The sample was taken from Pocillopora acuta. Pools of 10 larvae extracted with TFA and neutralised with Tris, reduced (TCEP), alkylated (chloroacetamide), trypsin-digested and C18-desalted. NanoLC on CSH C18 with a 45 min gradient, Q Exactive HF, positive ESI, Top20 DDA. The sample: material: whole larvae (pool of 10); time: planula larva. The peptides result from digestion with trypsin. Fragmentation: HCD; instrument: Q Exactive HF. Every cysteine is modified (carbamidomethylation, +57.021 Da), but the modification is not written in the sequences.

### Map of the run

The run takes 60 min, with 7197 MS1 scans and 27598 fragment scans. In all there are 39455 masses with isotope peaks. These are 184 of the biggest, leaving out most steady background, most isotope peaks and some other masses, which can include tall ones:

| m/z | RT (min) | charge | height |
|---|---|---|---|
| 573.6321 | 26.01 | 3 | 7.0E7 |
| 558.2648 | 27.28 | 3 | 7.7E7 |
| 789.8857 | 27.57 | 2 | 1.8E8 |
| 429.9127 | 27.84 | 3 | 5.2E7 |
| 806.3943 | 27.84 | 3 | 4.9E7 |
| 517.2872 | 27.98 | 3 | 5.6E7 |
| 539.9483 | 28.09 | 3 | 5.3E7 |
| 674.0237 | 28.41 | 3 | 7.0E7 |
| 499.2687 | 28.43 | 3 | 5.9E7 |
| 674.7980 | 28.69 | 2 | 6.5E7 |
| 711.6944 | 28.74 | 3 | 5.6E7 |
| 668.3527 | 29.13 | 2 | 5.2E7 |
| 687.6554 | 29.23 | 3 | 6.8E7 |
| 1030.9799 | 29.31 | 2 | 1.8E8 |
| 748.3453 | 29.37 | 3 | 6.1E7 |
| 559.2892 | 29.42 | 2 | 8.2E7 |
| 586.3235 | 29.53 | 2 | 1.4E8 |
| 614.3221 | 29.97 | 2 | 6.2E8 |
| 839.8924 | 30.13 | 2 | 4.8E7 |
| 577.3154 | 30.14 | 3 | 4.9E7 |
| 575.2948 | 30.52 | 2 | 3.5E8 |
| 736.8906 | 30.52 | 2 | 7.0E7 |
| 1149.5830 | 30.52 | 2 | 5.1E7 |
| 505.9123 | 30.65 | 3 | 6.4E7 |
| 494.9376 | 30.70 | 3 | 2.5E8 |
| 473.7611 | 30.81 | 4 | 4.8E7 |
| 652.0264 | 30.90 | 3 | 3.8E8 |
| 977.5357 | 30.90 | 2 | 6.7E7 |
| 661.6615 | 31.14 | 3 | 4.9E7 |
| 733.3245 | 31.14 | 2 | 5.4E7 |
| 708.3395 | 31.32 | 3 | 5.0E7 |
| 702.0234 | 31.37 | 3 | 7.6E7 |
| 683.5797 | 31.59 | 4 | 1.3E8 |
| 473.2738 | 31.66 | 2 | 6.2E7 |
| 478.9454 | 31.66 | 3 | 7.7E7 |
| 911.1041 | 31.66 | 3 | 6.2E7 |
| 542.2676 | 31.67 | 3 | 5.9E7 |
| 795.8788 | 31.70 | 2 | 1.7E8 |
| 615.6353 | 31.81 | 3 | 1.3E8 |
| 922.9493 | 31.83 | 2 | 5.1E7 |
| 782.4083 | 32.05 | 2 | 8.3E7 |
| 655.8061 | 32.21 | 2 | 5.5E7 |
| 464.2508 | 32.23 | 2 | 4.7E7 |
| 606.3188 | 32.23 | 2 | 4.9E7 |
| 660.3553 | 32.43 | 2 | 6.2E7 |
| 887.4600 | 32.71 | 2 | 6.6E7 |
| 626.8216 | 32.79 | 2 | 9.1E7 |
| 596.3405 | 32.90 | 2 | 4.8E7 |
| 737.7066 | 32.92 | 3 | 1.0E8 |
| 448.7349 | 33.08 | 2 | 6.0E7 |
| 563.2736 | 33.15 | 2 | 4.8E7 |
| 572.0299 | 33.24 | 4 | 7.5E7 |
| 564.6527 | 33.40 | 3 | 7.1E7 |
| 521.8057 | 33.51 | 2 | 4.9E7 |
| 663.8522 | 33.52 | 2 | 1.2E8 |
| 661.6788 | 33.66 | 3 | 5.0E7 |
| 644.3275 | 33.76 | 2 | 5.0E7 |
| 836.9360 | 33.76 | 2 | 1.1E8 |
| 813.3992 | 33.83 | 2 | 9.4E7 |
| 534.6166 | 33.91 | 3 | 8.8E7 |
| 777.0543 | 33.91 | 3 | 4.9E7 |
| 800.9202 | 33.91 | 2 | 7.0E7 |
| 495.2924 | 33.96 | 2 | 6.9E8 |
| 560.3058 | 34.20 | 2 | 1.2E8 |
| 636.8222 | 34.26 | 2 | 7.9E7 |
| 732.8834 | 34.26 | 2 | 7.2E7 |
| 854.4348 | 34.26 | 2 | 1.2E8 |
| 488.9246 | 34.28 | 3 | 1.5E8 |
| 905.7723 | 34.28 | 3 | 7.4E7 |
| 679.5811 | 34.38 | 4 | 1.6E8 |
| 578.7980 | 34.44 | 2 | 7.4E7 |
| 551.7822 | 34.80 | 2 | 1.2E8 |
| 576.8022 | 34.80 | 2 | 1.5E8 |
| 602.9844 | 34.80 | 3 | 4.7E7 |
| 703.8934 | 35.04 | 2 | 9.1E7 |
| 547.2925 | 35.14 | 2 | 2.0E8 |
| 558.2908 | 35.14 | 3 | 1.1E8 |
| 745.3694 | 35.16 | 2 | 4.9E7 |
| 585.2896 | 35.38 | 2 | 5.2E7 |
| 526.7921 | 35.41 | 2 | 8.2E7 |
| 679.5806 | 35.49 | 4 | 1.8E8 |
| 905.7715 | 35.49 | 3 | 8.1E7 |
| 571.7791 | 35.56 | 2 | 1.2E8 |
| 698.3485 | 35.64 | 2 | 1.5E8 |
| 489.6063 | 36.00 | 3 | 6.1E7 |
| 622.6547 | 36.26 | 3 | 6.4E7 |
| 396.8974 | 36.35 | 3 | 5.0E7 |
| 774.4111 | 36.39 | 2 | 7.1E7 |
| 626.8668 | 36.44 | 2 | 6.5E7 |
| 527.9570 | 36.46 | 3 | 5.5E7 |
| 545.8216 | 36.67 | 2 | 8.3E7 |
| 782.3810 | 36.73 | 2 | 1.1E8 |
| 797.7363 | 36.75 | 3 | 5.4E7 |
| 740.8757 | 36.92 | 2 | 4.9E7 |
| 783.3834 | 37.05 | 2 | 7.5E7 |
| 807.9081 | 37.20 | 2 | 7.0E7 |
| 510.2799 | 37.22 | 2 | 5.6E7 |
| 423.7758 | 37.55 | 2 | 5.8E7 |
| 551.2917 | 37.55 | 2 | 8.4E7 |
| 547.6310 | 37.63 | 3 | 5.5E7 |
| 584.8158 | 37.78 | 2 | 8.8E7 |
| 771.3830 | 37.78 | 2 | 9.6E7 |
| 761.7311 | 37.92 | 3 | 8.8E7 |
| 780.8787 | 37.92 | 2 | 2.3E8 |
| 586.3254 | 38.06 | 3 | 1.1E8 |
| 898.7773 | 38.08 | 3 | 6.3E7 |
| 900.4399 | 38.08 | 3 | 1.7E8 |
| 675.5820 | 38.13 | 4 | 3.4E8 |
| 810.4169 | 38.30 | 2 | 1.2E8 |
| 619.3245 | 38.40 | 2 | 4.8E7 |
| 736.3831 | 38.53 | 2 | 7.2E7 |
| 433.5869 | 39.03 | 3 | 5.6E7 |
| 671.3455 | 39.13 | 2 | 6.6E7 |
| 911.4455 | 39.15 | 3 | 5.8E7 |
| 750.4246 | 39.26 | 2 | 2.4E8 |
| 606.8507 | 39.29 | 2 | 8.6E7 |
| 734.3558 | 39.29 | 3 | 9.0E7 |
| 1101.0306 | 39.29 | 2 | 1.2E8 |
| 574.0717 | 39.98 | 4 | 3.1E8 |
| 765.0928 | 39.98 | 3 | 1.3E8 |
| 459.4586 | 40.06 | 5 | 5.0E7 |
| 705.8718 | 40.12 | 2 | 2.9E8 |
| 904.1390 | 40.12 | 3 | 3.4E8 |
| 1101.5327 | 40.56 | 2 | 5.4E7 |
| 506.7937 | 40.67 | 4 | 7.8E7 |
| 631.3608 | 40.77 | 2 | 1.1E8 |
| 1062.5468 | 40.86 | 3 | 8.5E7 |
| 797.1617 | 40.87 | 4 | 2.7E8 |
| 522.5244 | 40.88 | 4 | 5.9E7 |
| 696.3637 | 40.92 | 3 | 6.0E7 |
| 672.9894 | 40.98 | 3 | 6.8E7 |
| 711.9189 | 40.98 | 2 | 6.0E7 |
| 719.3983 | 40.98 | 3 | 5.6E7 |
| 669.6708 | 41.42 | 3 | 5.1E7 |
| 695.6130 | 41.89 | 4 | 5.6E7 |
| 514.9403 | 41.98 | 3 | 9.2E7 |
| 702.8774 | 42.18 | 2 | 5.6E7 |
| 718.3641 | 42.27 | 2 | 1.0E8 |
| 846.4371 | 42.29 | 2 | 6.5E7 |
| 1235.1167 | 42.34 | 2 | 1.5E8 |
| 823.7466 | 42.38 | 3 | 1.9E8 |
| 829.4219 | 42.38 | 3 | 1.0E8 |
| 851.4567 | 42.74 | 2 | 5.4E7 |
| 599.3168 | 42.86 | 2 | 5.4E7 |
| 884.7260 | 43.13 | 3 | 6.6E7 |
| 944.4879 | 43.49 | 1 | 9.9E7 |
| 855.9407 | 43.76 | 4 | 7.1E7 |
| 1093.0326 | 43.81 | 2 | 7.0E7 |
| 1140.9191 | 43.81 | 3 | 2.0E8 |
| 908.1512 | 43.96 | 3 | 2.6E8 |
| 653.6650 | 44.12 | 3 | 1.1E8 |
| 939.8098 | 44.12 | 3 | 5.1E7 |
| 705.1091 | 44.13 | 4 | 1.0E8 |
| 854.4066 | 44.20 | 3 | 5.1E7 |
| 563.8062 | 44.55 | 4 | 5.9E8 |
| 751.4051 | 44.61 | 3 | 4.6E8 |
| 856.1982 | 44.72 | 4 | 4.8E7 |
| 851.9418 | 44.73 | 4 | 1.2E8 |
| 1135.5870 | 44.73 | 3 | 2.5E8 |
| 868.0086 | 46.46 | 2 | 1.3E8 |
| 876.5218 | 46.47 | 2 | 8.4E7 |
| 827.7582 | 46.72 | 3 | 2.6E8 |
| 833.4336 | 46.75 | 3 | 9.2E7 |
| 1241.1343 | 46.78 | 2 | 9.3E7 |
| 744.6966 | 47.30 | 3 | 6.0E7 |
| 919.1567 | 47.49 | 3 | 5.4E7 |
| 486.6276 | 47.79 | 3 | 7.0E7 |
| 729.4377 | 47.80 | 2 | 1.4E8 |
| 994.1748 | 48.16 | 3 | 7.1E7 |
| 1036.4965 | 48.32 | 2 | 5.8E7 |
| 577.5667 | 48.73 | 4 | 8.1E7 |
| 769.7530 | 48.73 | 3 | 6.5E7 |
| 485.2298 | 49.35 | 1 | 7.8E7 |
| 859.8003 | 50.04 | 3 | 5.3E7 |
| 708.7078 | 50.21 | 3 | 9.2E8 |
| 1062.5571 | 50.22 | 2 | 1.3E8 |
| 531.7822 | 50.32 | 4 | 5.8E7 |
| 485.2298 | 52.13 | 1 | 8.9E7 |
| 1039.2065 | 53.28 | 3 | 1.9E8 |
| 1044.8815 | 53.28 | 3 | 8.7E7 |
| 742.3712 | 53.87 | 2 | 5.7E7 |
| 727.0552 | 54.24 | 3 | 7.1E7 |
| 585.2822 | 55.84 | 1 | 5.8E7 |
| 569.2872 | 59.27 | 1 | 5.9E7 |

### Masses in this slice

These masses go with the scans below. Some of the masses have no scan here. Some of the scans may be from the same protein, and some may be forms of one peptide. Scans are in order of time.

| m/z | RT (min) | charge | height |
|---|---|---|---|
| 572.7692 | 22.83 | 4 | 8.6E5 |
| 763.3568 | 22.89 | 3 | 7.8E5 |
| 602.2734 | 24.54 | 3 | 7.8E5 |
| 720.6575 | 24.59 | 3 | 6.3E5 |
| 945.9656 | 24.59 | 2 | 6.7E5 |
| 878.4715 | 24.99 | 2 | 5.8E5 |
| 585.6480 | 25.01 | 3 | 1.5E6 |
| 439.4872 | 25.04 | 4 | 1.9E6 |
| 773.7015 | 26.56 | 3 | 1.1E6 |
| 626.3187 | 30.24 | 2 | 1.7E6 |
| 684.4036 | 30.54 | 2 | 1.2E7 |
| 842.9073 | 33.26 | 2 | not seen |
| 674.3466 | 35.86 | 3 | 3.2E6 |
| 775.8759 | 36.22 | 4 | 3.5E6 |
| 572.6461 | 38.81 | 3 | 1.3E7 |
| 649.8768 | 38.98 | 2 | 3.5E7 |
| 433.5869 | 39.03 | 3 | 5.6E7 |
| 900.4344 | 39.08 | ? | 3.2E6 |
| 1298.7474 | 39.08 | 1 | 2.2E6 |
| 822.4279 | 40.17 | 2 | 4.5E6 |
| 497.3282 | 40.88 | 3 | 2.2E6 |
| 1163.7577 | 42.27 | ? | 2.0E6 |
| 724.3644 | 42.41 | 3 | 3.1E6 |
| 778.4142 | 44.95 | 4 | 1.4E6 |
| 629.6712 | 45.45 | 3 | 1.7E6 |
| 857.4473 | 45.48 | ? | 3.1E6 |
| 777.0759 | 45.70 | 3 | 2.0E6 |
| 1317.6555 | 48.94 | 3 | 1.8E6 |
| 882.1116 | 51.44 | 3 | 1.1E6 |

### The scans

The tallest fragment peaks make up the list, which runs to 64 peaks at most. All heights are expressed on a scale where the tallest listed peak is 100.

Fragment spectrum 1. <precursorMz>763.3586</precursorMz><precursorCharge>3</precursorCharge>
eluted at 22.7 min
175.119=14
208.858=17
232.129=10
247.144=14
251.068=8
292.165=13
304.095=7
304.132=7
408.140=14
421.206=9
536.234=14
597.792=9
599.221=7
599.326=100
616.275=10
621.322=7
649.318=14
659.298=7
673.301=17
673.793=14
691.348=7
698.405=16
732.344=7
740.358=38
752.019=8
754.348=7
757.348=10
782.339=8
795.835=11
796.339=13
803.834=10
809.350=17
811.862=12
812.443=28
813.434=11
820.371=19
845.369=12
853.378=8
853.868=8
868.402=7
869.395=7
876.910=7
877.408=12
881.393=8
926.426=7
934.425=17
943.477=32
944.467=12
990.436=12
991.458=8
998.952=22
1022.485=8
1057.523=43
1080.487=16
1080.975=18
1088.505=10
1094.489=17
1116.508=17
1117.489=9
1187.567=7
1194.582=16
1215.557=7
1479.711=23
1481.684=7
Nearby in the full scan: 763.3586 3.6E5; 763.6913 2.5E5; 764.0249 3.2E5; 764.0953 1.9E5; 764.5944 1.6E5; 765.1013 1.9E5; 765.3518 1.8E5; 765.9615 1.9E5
Peak identities:
175.119: y1
599.326: y5
698.405: y6
812.443: y7
943.477: y8
1057.523: y9
1194.582: y10
597.792: y10^2
1479.711: y13
740.358: y13^2
820.371: y14^2
876.910: y15^2
934.425: y16^2
998.952: y17^2
1080.487: y18^2
292.165: b2
421.206: b3
536.234: b4
649.318: b5
809.350: b6
1094.489: b9
616.275: b10^2
673.301: b11^2
795.835: b13^2
845.369: b14^2
811.862: y14-NH3^2
868.402: y15-NH3^2
990.436: y17-NH3^2
991.458: b17-H2O^2
621.322: a5
757.348: parent-H2O^3
408.140: internal YED
796.339: b13^2 M+1
877.408: y15^2 M+1
Peptide matches:
1. KYEDICPSTHNMNVPNVNR (99%)

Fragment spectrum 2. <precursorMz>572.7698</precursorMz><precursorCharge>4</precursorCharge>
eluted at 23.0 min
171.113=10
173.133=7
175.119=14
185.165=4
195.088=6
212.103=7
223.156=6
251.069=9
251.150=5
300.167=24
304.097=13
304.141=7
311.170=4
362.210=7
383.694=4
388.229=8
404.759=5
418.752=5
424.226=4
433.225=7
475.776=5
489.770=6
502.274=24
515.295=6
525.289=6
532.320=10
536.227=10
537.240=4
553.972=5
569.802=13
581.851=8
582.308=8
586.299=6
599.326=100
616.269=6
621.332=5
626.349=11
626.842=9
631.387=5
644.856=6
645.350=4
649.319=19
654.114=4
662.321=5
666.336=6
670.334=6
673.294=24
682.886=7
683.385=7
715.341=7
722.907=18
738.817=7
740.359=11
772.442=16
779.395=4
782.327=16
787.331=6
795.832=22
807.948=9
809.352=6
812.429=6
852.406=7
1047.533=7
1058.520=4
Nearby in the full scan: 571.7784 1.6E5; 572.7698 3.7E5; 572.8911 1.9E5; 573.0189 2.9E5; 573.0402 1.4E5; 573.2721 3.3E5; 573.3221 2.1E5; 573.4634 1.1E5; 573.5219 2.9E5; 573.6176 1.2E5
The same neutral mass as scan 1, in a different charge state and at about the same time. The peaks in common include scan 1's b6, b10^2, b11^2, b13^2, y1, y5, y7 and y13^2.
Peak identities:
175.119: y1
388.229: y3
502.274: y4
599.326: y5
300.167: y5^2
812.429: y7
740.359: y13^2
536.227: b4
649.319: b5
809.352: b6
616.269: b10^2
673.294: b11^2
738.817: b12^2
795.832: b13^2
582.308: y5-NH3
787.331: b13-NH3^2
212.103: internal PN
311.170: internal NVP
537.240: internal PSTHN
Peptide matches:
1. KYEDICPSTHNMNVPNVNR (99%)

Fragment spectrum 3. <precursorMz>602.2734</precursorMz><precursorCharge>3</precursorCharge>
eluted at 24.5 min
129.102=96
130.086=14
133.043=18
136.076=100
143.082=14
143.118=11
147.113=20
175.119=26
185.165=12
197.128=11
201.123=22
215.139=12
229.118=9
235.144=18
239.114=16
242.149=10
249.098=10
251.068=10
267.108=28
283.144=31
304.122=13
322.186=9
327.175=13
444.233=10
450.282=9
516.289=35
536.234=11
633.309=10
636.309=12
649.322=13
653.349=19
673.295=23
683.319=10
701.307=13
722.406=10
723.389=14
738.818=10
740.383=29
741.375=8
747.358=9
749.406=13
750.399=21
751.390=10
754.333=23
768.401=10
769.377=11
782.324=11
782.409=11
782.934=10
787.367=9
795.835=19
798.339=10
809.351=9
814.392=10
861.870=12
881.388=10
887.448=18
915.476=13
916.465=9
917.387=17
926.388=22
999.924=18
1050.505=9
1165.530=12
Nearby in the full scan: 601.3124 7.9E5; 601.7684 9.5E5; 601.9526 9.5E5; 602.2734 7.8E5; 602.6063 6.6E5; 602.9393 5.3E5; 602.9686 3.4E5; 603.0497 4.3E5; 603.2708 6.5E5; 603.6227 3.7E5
Against scan 2, the neutral mass is about 483.25 Da lighter. The peaks in common include scan 2's b4, b5, b6, b11^2, b12^2 and b13^2.
Peak identities:
215.139: y2
536.234: b4
649.322: b5
809.351: b6
673.295: b11^2
738.818: b12^2
795.835: b13^2
197.128: y2-H2O
881.388: y8-H2O
133.043: Imm-C(cam)
136.076: Imm-Y
Peptide matches:
1. KYEDICPSTHNMNVP (90%)

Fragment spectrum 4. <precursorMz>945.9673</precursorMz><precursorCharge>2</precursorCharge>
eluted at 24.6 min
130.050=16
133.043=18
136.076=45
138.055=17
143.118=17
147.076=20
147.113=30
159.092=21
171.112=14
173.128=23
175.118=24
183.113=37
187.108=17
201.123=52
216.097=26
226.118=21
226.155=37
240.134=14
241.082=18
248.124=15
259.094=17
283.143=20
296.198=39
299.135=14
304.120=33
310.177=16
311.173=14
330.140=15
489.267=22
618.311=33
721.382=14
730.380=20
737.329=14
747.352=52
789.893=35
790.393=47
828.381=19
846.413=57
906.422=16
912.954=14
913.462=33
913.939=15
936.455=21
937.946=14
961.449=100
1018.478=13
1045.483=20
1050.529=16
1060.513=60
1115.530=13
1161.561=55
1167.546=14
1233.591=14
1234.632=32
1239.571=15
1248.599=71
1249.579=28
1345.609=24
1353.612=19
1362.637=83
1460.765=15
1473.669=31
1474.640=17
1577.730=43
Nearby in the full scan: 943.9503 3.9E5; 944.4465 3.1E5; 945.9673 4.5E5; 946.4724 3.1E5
Peak identities:
147.113: y1
489.267: y4
618.311: y5
747.352: y6
846.413: y7
961.449: y8
1060.513: y9
1161.561: y10
1248.599: y11
1362.637: y12
1577.730: y14
201.123: b2
730.380: b7
1345.609: y12-NH3
1473.669: y13-NH3
737.329: y13-NH3^2
183.113: b2-H2O
296.198: b3-H2O
913.462: b9-NH3
173.128: a2
216.097: internal SQ
241.082: internal EE-H2O
259.094: internal EE
330.140: internal SQN
Peptide matches:
1. VTLSQNSTVDVEEDQVK (99%)

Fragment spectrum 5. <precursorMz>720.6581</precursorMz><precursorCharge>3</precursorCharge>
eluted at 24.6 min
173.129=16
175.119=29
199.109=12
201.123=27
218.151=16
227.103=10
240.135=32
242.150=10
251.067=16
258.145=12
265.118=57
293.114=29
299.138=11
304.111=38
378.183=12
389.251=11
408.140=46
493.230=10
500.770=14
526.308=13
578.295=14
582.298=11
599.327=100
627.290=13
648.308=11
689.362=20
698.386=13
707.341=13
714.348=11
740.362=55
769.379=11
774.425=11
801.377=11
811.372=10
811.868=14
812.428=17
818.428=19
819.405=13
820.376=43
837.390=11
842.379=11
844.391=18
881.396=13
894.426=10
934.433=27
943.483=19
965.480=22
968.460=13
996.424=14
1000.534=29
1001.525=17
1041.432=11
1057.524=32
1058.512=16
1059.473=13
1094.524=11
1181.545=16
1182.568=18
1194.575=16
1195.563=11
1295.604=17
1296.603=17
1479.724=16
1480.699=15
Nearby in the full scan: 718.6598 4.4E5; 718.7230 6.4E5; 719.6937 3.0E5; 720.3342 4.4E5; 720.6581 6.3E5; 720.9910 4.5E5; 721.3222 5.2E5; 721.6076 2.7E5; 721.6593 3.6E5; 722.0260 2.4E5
Relative to scan 2, the neutral mass is about 128.10 Da lighter. The peaks in common include that scan's y1, y5, y7 and y13^2. Moved by the same mass: that scan's b4 to 408.140 (b3 here).
Peak identities:
175.119: y1
599.327: y5
698.386: y6
812.428: y7
943.483: y8
1057.524: y9
1194.575: y10
648.308: y11^2
1479.724: y13
740.362: y13^2
820.376: y14^2
934.433: y16^2
293.114: b2
408.140: b3
582.298: y5-NH3
811.372: y14-H2O^2
811.868: y14-NH3^2
265.118: a2
Peptide matches:
1. YEDICPSTHNMNVPNVNR (99%)

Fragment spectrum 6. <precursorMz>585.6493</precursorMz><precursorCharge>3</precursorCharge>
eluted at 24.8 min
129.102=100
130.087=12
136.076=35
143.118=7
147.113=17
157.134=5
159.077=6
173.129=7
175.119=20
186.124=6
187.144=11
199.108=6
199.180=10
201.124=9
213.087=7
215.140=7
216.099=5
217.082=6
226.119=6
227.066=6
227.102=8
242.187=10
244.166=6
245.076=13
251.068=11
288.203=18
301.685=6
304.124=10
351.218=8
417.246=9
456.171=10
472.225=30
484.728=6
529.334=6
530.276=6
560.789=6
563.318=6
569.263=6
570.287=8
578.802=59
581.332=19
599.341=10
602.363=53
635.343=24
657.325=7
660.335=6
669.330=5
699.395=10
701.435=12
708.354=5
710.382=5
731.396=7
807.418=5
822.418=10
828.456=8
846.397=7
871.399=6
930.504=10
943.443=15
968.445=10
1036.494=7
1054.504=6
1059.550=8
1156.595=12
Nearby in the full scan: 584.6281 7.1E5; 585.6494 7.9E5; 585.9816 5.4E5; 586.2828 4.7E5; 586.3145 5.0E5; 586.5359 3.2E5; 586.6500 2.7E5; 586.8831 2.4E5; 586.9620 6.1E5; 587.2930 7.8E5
Peak identities:
175.119: y1
288.203: y2
417.246: y3
602.363: y5
301.685: y5^2
701.435: y6
351.218: y6^2
930.504: y8
1059.550: y9
530.276: y9^2
1156.595: y10
578.802: y10^2
635.343: y11^2
699.395: y12^2
245.076: b2
599.341: b5
1054.504: b9
570.287: y10-NH3^2
227.066: b2-H2O
581.332: b5-H2O
807.418: b7-H2O
1036.494: b9-H2O
217.082: a2
186.124: internal GK
199.108: internal PE-CO
227.102: internal PE
242.187: internal LK
456.171: internal PEND
Peptide matches:
1. EDLKLPENDVGKEIR (99%)

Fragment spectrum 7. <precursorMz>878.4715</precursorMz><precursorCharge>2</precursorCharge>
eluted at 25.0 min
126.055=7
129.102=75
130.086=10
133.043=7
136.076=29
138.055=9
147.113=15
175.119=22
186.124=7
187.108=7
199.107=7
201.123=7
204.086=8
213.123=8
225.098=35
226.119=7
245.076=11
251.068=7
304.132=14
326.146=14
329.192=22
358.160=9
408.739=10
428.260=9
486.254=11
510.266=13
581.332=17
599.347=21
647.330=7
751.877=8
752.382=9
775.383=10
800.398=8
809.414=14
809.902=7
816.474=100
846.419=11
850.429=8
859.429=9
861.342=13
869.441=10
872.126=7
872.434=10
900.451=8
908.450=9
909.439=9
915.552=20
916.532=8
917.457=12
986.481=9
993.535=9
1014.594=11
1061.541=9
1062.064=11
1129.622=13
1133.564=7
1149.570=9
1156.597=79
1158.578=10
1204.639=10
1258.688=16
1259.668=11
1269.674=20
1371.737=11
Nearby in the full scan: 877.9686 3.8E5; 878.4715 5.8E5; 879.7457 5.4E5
Peak identities:
175.119: y1
1156.597: y10
1269.674: y11
245.076: b2
358.160: b3
486.254: b4
599.347: b5
581.332: b5-H2O
869.441: parent-NH3^2
Peptide matches:
1. EDLKLPENDVGKEIR at M+1 (80%)
2. something unlisted (20%)

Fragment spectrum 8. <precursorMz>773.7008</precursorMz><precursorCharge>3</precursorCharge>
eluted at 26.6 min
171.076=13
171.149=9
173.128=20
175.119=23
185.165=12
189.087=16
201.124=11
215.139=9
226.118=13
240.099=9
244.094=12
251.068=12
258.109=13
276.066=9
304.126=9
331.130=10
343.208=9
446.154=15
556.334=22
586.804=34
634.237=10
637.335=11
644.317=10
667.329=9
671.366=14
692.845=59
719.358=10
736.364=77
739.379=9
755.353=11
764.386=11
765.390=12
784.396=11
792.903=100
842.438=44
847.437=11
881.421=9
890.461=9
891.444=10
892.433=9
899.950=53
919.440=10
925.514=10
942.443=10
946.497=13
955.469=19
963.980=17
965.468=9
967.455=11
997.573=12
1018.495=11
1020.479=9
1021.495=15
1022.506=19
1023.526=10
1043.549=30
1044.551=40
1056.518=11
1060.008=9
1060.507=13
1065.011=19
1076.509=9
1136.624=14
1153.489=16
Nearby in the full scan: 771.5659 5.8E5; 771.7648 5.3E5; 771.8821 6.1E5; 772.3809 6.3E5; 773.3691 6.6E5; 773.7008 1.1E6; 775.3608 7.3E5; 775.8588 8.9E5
Peak identities:
175.119: y1
343.208: y3
556.334: y5
671.366: y6
586.804: y11^2
644.317: y12^2
692.845: y13^2
736.364: y14^2
792.903: y15^2
842.438: y16^2
899.950: y17^2
963.980: y18^2
1021.495: y19^2
1065.011: y20^2
189.087: b2
634.237: b6
1056.518: y10-NH3
784.396: y15-NH3^2
891.444: y17-NH3^2
955.469: y18-NH3^2
171.076: b2-H2O
258.109: b3-H2O
173.128: internal LS-CO
201.124: internal LS
244.094: internal DQ
446.154: internal SDQD
Peptide matches:
1. STSDQDVLSPDVSISDDGRPAR at M+2 (99%)

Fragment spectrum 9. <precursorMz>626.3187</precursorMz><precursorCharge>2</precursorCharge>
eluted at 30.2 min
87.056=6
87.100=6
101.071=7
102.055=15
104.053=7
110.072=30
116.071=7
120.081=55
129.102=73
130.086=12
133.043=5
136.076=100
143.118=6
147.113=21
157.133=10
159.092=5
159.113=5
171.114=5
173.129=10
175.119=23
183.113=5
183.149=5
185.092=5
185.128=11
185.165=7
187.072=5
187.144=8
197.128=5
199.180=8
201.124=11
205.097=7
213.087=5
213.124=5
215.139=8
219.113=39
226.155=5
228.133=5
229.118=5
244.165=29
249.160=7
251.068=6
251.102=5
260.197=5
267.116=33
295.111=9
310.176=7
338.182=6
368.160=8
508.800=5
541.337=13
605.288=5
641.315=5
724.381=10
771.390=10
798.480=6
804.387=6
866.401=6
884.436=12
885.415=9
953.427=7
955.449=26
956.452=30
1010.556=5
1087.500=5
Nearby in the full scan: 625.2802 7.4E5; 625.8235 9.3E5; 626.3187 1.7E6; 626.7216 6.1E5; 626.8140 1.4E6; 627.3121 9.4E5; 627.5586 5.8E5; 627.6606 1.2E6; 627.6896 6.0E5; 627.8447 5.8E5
Peak identities:
147.113: y1
244.165: y2
541.337: y5
771.390: y7
205.097: b2
368.160: b3
129.102: y1-H2O
130.086: y1-NH3
226.155: y2-H2O
1087.500: b10-H2O
120.081: Imm-F
136.076: Imm-Y
Peptide matches:
1. FGYLDDPTVPK (99%)

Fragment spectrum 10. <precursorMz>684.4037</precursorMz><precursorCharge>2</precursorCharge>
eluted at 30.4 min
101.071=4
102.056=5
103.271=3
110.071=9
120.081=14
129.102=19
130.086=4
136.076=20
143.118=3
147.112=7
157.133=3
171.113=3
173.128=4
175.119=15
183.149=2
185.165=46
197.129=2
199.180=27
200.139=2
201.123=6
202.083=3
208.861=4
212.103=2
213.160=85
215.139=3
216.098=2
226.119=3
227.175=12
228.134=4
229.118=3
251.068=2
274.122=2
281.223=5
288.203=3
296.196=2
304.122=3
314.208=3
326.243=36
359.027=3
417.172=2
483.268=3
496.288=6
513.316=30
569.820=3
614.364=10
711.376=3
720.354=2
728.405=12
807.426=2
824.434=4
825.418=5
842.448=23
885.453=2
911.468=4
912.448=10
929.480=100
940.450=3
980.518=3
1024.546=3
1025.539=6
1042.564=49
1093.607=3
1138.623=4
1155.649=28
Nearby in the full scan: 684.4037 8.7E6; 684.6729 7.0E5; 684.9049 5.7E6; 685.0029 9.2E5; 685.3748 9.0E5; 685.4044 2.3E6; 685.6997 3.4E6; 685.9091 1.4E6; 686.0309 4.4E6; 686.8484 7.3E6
Peak identities:
175.119: y1
288.203: y2
513.316: y4
614.364: y5
728.405: y6
842.448: y7
929.480: y8
1042.564: y9
1155.649: y10
213.160: b2
326.243: b3
496.288: y4-NH3
711.376: y6-NH3
824.434: y7-H2O
825.418: y7-NH3
911.468: y8-H2O
912.448: y8-NH3
1024.546: y9-H2O
1025.539: y9-NH3
1138.623: y10-NH3
569.820: y10-NH3^2
185.165: a2
173.128: internal IS-CO
199.180: internal II-CO
201.123: internal IS
202.083: internal SN
216.098: internal NT
226.119: internal PQ
227.175: internal II
296.196: internal IIS-H2O
314.208: internal IIS
417.172: internal SNNT
101.071: Imm-Q
Peptide matches:
1. LVIISNNTPQLR (99%)

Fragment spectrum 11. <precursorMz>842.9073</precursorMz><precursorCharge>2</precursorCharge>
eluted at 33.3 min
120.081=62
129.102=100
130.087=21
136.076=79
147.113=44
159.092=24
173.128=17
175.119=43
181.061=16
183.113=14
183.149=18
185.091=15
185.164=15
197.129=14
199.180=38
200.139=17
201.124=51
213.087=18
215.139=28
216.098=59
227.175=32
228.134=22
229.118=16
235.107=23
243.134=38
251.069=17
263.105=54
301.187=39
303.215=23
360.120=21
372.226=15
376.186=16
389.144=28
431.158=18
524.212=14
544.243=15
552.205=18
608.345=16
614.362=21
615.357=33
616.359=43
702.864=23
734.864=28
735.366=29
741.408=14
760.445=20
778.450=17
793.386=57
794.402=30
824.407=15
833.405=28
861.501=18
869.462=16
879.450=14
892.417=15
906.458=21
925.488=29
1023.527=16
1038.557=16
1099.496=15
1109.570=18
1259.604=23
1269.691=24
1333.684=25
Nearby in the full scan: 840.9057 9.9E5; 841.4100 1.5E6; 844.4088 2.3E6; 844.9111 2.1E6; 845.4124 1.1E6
Peak identities:
175.119: y1
793.386: y7
906.458: y8
235.107: b2
892.417: b7
120.081: Imm-F
159.092: Imm-W
Peptide matches:
1. FSDWDKLPTGFESR (35%)
2. something unlisted (65%)

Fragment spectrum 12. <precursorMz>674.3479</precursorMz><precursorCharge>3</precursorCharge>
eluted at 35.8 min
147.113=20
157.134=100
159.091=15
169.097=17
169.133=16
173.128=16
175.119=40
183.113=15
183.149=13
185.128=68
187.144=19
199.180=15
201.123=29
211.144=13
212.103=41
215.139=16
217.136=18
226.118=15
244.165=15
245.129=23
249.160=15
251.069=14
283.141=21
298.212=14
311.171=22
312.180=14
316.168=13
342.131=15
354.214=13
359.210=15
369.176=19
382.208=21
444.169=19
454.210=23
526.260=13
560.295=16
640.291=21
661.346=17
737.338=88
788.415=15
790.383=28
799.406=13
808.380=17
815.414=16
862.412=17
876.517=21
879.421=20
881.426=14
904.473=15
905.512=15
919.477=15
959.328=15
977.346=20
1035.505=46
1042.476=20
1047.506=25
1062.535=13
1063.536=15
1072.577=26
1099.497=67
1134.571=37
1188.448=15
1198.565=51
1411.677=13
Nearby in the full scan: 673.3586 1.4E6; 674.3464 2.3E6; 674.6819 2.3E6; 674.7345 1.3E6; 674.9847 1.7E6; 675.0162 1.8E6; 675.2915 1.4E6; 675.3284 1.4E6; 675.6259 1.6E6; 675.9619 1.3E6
Peak identities:
175.119: y1
312.180: y2
560.295: y4
661.346: y5
808.380: y6
879.421: y7
1042.476: y8
1099.497: y9
1198.565: y10
1411.677: y13
790.383: y15^2
862.412: y17^2
185.128: b2
298.212: b3
815.414: y7-CH4SO
1035.505: y9-CH4SO
1134.571: y10-CH4SO
157.134: a2
226.118: internal GPA
283.141: internal GPAG
382.208: internal PAGGV
Peptide matches:
1. AILSGPAGGVVGYAM[Oxidation]TTFHR (99%)

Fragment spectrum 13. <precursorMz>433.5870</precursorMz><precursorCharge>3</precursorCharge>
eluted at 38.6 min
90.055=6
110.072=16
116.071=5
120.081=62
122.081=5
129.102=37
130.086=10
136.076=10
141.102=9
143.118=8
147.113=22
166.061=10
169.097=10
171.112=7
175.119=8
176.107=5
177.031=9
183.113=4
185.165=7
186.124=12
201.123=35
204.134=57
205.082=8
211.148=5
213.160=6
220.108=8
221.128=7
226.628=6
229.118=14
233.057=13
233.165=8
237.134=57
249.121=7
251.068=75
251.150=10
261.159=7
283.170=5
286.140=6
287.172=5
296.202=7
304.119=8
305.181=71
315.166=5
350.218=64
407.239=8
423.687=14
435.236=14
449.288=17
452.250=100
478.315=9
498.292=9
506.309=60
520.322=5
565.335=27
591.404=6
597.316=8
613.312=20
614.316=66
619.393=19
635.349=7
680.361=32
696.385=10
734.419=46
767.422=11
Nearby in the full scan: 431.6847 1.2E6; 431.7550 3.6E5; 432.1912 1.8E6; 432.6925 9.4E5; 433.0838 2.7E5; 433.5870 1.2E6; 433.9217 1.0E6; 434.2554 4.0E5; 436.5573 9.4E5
Peak identities:
147.113: y1
204.134: y2
305.181: y3
452.250: y4
226.628: y4^2
565.335: y5
283.170: y5^2
680.361: y6
237.134: b2
350.218: b3
449.288: b4
506.309: b5
619.393: b6
734.419: b7
129.102: y1-H2O
130.086: y1-NH3
186.124: y2-H2O
287.172: y3-H2O
478.315: a5
143.118: internal GL-CO
171.112: internal GL
185.165: internal LV-CO
201.123: internal LD-CO
213.160: internal LV
221.128: internal FT-CO
229.118: internal LD
233.165: internal IF-CO
249.121: internal FT
251.150: internal HL
261.159: internal IF
286.140: internal GLD
407.239: internal HLVG
110.072: Imm-H
120.081: Imm-F
Peptide matches:
1. VHLVGLDIFTGK (99%)

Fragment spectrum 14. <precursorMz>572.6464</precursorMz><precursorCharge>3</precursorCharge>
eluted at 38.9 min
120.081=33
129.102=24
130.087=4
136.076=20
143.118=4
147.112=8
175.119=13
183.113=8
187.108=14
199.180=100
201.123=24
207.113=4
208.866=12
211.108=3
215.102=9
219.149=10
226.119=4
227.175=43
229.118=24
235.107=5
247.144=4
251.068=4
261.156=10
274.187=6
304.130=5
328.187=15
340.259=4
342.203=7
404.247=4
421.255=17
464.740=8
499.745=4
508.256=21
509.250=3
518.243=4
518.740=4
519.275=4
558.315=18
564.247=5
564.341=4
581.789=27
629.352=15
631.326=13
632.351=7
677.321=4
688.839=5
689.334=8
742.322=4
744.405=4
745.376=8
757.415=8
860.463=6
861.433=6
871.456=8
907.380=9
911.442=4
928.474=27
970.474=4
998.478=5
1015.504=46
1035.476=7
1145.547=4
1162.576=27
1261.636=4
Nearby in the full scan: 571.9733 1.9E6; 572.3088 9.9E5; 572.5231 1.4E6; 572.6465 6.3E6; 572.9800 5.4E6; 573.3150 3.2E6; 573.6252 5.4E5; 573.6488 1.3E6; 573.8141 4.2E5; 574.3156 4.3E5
Peak identities:
175.119: y1
274.187: y2
421.255: y3
558.315: y4
629.352: y5
757.415: y6
871.456: y7
928.474: y8
464.740: y8^2
1015.504: y9
508.256: y9^2
1162.576: y10
581.789: y10^2
1261.636: y11
631.326: y11^2
688.839: y12^2
745.376: y13^2
227.175: b2
340.259: b3
911.442: y8-NH3
998.478: y9-NH3
499.745: y9-NH3^2
1145.547: y10-NH3
199.180: a2
187.108: internal DV-CO
201.123: internal LD-CO
207.113: internal FS-CO
215.102: internal DV
219.149: internal VF-CO
229.118: internal LD
235.107: internal FS
247.144: internal VF
328.187: internal LDV
342.203: internal ILD
120.081: Imm-F
Peptide matches:
1. LILDVFSGNQAHFVR (99%)

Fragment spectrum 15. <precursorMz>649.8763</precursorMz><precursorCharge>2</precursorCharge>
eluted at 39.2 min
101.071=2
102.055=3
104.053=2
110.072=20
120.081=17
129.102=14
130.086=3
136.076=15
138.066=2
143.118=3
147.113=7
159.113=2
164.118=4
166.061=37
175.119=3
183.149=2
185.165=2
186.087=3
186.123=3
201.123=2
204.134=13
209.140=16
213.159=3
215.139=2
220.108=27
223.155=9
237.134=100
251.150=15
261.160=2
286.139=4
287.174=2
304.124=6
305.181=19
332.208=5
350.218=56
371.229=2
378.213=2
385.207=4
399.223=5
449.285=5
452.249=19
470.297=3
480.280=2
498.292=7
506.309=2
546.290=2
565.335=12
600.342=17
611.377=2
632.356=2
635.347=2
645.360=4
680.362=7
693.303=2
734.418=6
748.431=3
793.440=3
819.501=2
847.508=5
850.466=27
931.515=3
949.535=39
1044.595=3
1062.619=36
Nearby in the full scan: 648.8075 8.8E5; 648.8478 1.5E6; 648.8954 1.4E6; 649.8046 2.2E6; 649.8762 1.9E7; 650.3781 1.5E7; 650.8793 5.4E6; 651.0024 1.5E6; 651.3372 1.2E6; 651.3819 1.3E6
The same neutral mass as scan 13, in a different charge state. The peaks in common include that scan's b5, b7, y1, y2, y3, y4, y5 and y6.
Peak identities:
147.113: y1
204.134: y2
305.181: y3
452.249: y4
565.335: y5
680.362: y6
793.440: y7
850.466: y8
949.535: y9
1062.619: y10
600.342: y11^2
237.134: b2
350.218: b3
449.285: b4
506.309: b5
734.418: b7
847.508: b8
129.102: y1-H2O
130.086: y1-NH3
186.123: y2-H2O
287.174: y3-H2O
931.515: y9-H2O
332.208: b3-H2O
209.140: a2
185.165: internal LV-CO
213.159: internal LV
223.155: internal HL-CO
251.150: internal HL
261.160: internal IF
286.139: internal GLD
385.207: internal VGLD
399.223: internal GLDI
110.072: Imm-H
120.081: Imm-F
Peptide matches:
1. VHLVGLDIFTGK (99%)

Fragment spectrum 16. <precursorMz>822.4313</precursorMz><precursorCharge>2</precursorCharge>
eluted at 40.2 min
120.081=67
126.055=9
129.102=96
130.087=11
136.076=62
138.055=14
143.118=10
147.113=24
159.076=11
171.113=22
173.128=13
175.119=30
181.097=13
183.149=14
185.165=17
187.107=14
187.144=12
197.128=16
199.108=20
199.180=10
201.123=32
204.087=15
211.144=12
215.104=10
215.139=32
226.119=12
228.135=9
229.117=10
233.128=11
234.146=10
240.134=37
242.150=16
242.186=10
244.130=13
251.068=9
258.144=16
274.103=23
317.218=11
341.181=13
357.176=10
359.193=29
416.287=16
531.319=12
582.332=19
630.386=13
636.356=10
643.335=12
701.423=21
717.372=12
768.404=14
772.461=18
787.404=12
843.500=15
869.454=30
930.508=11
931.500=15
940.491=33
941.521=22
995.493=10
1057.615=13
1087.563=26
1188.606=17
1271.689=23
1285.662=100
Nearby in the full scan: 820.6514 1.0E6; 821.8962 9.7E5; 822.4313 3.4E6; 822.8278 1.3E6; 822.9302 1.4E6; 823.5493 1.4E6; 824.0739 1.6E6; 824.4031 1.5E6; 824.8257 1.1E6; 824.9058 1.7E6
Peak identities:
175.119: y1
768.404: y6
869.454: y7
940.491: y8
1087.563: y9
1188.606: y10
1285.662: y11
643.335: y11^2
258.144: b3
359.193: b4
240.134: b3-H2O
341.181: b4-H2O
120.081: Imm-F
136.076: Imm-Y
Peptide matches:
1. GSITPTFATSVMYIR (90%)

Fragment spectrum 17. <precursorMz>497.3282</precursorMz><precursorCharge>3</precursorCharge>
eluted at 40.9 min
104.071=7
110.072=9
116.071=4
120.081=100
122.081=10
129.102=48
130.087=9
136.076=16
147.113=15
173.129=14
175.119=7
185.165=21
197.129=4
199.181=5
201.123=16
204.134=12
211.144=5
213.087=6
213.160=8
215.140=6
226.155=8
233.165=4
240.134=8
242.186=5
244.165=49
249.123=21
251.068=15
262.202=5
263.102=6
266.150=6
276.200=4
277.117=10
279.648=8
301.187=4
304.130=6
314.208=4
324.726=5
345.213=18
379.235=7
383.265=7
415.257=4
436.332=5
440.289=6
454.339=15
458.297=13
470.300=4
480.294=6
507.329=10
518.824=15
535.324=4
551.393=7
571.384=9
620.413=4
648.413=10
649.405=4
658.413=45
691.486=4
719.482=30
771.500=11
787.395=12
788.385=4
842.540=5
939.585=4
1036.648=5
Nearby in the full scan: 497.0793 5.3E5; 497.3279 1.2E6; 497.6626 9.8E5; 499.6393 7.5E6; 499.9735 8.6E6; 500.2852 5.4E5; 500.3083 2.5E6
Peak identities:
147.113: y1
244.165: y2
345.213: y3
458.297: y4
571.384: y5
658.413: y6
771.500: y7
842.540: y8
939.585: y9
470.300: y9^2
1036.648: y10
518.824: y10^2
213.160: b2
454.339: b4
551.393: b5
276.200: b5^2
324.726: b6^2
719.482: b7
129.102: y1-H2O
130.087: y1-NH3
226.155: y2-H2O
440.289: y4-H2O
436.332: b4-H2O
185.165: a2
691.486: a7
266.150: internal PPA
314.208: internal ISL
379.235: internal LPPA
415.257: internal SLIT
Peptide matches:
1. VIKLPPAISLITPK (99%)

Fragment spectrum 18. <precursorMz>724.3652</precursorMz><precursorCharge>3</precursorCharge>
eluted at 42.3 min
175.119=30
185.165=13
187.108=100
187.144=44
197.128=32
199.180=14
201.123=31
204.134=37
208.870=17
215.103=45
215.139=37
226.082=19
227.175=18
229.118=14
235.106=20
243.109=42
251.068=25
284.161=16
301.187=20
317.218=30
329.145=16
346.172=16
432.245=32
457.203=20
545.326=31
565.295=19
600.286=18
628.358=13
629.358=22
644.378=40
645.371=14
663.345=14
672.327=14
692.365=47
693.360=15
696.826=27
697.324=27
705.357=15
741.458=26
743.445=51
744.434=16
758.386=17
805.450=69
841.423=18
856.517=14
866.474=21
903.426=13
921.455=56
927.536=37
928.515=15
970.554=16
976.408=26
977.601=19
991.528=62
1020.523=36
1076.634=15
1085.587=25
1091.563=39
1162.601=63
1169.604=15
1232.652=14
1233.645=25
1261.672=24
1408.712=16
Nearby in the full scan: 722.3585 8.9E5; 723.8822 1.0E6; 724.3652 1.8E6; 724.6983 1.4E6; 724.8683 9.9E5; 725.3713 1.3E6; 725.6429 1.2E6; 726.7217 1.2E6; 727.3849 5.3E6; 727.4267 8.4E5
Peak identities:
175.119: y1
629.358: y5
758.386: y6
921.455: y7
1020.523: y8
1091.563: y9
1162.601: y10
1261.672: y11
1408.712: y12
841.423: y15^2
215.139: b2
197.128: b2-H2O
284.161: b3-H2O
187.144: a2
Peptide matches:
1. LTSSTGSEFVAAVYEHAFVR (99%)

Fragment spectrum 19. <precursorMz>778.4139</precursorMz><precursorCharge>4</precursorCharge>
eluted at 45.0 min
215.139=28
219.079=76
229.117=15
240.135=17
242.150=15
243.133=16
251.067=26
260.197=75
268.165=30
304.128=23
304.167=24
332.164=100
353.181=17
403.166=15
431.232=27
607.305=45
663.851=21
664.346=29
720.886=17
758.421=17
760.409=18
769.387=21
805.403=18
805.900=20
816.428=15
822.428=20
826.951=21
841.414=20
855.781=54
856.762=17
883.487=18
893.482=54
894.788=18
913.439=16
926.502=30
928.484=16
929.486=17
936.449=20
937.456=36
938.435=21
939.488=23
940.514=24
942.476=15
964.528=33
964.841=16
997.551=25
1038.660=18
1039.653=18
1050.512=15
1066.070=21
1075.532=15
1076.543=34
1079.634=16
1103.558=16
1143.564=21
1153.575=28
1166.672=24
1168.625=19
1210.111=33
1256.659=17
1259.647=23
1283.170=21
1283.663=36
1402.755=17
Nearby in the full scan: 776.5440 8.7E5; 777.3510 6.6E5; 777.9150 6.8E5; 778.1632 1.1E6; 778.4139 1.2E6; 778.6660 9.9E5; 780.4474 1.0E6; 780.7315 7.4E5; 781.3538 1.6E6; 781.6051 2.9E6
Peak identities:
260.197: y2
1402.755: y12
758.421: y13^2
826.951: y14^2
883.487: y15^2
997.551: y17^2
1066.070: y18^2
1283.170: y22^2
855.781: y22^3
893.482: y23^3
926.502: y24^3
219.079: b2
332.164: b3
431.232: b4
939.488: b17^2
268.165: b3-CH4SO
304.167: a3
1283.663: y22^2 M+1
Peptide matches:
1. M[Oxidation]ALVITEGFHDLLHIGNQTRPNIFDLK at M+2 (90%)

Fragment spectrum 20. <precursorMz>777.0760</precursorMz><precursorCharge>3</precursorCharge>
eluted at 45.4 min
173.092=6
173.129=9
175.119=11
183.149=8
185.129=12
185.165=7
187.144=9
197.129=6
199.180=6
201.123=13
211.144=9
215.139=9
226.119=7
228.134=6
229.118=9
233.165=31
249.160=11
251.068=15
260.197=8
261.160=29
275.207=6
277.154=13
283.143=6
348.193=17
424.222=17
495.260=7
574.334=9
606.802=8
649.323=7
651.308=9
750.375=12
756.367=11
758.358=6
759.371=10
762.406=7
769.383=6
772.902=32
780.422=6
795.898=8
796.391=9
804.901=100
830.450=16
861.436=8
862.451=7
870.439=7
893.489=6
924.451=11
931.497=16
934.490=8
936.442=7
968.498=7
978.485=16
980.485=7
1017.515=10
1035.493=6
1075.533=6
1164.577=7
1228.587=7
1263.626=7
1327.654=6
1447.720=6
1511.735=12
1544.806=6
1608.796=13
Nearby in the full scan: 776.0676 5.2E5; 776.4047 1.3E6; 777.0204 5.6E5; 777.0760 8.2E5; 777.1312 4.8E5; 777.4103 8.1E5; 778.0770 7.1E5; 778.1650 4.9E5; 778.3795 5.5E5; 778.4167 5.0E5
Peak identities:
275.207: y2
934.490: y8
1228.587: y10
1327.654: y11
1511.735: y13
756.367: y13^2
1608.796: y14
804.901: y14^2
861.436: y15^2
261.160: b2
424.222: b3
1017.515: y9-CH4SO
772.902: y14-CH4SO^2
795.898: y14-H2O^2
796.391: y14-NH3^2
233.165: a2
348.193: internal YLA
495.260: internal FYLA
Peptide matches:
1. LFYLALPPSVFM[Oxidation]DTSENIKK (90%)

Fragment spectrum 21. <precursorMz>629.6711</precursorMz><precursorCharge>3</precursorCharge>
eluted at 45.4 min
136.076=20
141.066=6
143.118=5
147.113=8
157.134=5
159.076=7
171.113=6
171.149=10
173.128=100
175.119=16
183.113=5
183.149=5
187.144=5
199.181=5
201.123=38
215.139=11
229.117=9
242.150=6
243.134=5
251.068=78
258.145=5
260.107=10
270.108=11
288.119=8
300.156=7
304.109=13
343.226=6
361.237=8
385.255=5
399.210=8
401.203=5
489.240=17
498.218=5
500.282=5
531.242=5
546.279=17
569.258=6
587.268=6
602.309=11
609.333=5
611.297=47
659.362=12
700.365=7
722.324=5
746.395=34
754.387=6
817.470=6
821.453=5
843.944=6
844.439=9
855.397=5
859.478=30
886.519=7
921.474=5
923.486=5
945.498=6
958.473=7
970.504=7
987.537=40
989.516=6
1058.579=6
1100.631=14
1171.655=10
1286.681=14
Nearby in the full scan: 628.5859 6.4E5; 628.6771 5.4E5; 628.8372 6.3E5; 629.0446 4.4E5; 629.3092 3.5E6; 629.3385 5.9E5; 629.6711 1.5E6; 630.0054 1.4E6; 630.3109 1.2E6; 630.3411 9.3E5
Peak identities:
175.119: y1
399.210: y3
546.279: y4
659.362: y5
746.395: y6
859.478: y7
987.537: y8
1100.631: y9
1171.655: y10
1286.681: y11
843.944: y15^2
201.123: b2
258.145: b3
970.504: y8-NH3
183.113: b2-H2O
173.128: a2
141.066: internal GT-H2O
143.118: internal IG-CO
159.076: internal GT
171.113: internal IG
215.139: internal EL-CO
229.117: internal LD
242.150: internal IQ
243.134: internal EL
270.108: internal GTE-H2O
288.119: internal GTE
300.156: internal LDA
401.203: internal IGTE
844.439: y15^2 M+1
Peptide matches:
1. SIGTELDAIQLSIFSHR (99%)

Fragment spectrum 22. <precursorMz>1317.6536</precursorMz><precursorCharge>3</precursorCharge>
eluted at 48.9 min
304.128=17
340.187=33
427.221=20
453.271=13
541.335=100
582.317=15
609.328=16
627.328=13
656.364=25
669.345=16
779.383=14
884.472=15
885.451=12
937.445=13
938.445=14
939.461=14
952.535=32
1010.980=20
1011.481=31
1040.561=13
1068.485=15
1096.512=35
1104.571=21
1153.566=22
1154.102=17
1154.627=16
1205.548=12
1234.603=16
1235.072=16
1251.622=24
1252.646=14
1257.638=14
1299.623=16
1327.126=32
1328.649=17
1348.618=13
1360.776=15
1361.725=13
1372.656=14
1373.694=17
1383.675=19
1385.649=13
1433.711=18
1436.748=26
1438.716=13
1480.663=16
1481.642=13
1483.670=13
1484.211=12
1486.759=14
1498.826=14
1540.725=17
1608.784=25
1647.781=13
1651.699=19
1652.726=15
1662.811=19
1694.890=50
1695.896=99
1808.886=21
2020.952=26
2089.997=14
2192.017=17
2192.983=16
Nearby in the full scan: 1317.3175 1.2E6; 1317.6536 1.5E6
Peak identities:
541.335: y5
656.364: y6
884.472: y8
1104.571: y10
1251.622: y11
1436.748: y13
1608.784: y15
1808.886: y17
2020.952: y19
1010.980: y19^2
2192.017: y21
1096.512: y21^2
1234.603: y23^2
1327.126: y25^2
1383.675: y26^2
1540.725: y29^2
627.328: b6
1361.725: y12-H2O
609.328: b6-H2O
340.187: internal PIE
427.221: internal SPIE
453.271: internal PIEL
582.317: internal PIELE
1011.481: y19^2 M+1
Peptide matches:
1. SISPIELENTVLGQYIGNPDAEGDGKFGYLDDPTVPK at M+2 (85%)
2. something unlisted (15%)

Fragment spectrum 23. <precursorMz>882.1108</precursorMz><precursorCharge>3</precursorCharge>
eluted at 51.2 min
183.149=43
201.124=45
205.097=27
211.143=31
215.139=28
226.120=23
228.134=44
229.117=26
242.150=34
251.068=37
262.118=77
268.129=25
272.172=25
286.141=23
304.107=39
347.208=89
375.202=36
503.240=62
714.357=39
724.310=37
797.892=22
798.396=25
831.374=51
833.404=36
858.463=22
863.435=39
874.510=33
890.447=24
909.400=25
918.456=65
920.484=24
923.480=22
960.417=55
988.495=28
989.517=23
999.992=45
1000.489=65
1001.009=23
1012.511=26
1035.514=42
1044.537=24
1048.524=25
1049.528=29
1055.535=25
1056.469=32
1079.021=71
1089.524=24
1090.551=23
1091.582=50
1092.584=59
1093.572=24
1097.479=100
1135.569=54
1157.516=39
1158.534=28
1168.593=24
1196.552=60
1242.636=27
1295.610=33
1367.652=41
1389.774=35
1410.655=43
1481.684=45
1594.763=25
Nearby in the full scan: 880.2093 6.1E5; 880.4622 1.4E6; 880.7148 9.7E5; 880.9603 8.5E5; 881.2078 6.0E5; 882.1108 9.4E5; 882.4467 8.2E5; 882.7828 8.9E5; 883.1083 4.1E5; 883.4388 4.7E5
Peak identities:
503.240: y4
831.374: y7
960.417: y8
1097.479: y9
1196.552: y10
1295.610: y11
1410.655: y12
1481.684: y13
1594.763: y14
797.892: y14^2
833.404: y15^2
918.456: y17^2
999.992: y18^2
1035.514: y19^2
1079.021: y20^2
1135.569: y21^2
205.097: b2
262.118: b3
375.202: b4
347.208: a4
228.134: internal GGI
242.150: internal GLA
286.141: internal ADV
798.396: y14^2 M+1
1000.489: y18^2 M+1
Peptide matches:
1. FGGILSAYGLALADVVHEAQEPCAR (99%)

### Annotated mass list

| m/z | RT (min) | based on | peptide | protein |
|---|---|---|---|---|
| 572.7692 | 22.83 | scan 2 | KYEDICPSTHNMNVPNVNR | Eukaryotic translation initiation factor 5A (A0A3M6UHA6) |
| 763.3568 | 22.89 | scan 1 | KYEDICPSTHNMNVPNVNR | Eukaryotic translation initiation factor 5A (A0A3M6UHA6) |
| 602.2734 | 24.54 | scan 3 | KYEDICPSTHNMNVP | Eukaryotic translation initiation factor 5A (A0A3M6UHA6) |
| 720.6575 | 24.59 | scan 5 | YEDICPSTHNMNVPNVNR | Eukaryotic translation initiation factor 5A (A0A3M6UHA6) |
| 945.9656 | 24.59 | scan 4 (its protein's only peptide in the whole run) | VTLSQNSTVDVEEDQVK | DNA sliding clamp PCNA (A0A3M6T6N4) (rests on one peptide) |
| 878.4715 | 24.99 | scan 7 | EDLKLPENDVGKEIR at M+1 (uncertain) | Eukaryotic translation initiation factor 5A (A0A3M6UHA6), if the peptide is right |
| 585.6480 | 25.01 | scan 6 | EDLKLPENDVGKEIR | Eukaryotic translation initiation factor 5A (A0A3M6UHA6) |
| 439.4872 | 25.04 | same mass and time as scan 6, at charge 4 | EDLKLPENDVGKEIR | Eukaryotic translation initiation factor 5A (A0A3M6UHA6) |
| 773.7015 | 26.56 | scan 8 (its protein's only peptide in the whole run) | STSDQDVLSPDVSISDDGRPAR at M+2 | Laminin subunit alpha (A0A3M6UEK2) (rests on one peptide) |
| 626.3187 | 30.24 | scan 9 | FGYLDDPTVPK | Glucose-6-phosphate 1-dehydrogenase (A0A3M6T5M4) |
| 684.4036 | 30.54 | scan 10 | LVIISNNTPQLR | Large ribosomal subunit protein eL30 (A0A3M6U2X5) |
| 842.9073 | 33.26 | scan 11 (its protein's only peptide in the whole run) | FSDWDKLPTGFESR (only a guess) | MRH domain-containing protein (A0A3M6TX94), if the peptide is right (rests on one peptide) |
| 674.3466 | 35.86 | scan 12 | AILSGPAGGVVGYAM[Oxidation]TTFHR | 5-oxoprolinase (A0AAU9W1A2) |
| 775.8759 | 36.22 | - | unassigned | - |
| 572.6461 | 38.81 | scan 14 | LILDVFSGNQAHFVR | Glucose-6-phosphate 1-dehydrogenase (A0A3M6T5M4) |
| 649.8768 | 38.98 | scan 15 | VHLVGLDIFTGK | Eukaryotic translation initiation factor 5A (A0A3M6UHA6) |
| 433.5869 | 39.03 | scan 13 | VHLVGLDIFTGK | Eukaryotic translation initiation factor 5A (A0A3M6UHA6) |
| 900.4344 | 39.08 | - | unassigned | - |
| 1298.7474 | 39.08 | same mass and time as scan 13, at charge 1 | VHLVGLDIFTGK | Eukaryotic translation initiation factor 5A (A0A3M6UHA6) |
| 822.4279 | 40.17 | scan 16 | GSITPTFATSVMYIR | Glucose-6-phosphate 1-dehydrogenase (A0A3M6T5M4) |
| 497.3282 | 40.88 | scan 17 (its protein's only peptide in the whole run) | VIKLPPAISLITPK | SEA domain-containing protein (A0A3M6U4T1) (rests on one peptide) |
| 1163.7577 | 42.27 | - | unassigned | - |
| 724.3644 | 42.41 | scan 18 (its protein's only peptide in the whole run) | LTSSTGSEFVAAVYEHAFVR | CN hydrolase domain-containing protein (A0A3M6UEC1) (rests on one peptide) |
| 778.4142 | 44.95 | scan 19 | M[Oxidation]ALVITEGFHDLLHIGNQTRPNIFDLK at M+2 | 5-oxoprolinase (A0AAU9W1A2) |
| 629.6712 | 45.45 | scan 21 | SIGTELDAIQLSIFSHR | 5-oxoprolinase (A0AAU9W1A2) |
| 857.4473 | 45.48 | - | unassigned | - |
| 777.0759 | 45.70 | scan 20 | LFYLALPPSVFM[Oxidation]DTSENIKK | Glucose-6-phosphate 1-dehydrogenase (A0A3M6T5M4) |
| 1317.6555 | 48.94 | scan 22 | SISPIELENTVLGQYIGNPDAEGDGKFGYLDDPTVPK at M+2 | Glucose-6-phosphate 1-dehydrogenase (A0A3M6T5M4) |
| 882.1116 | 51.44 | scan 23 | FGGILSAYGLALADVVHEAQEPCAR | 5-oxoprolinase (A0AAU9W1A2) |

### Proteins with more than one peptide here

- Scans 1, 2, 3, 5, 6, 13 and 15: 5 peptides of Eukaryotic translation initiation factor 5A (pdam_00014600, A0A3M6UHA6, Pocillopora damicornis). These scans cover residues 56-86 and 111-125 of its 157 residues. Scan 7 may belong here too.
- Scans 9, 14, 16, 20 and 22: 5 peptides of Glucose-6-phosphate 1-dehydrogenase (pdam_00019648, A0A3M6T5M4, Pocillopora damicornis). These scans cover residues 158-177, 315-366 and 461-475 of its 536 residues.
- Scans 12, 19, 21 and 23: 4 peptides of 5-oxoprolinase (PMEA_00029097, A0AAU9W1A2, Pocillopora meandrina). These scans cover residues 102-128, 295-314, 525-549 and 743-759 of its 1312 residues.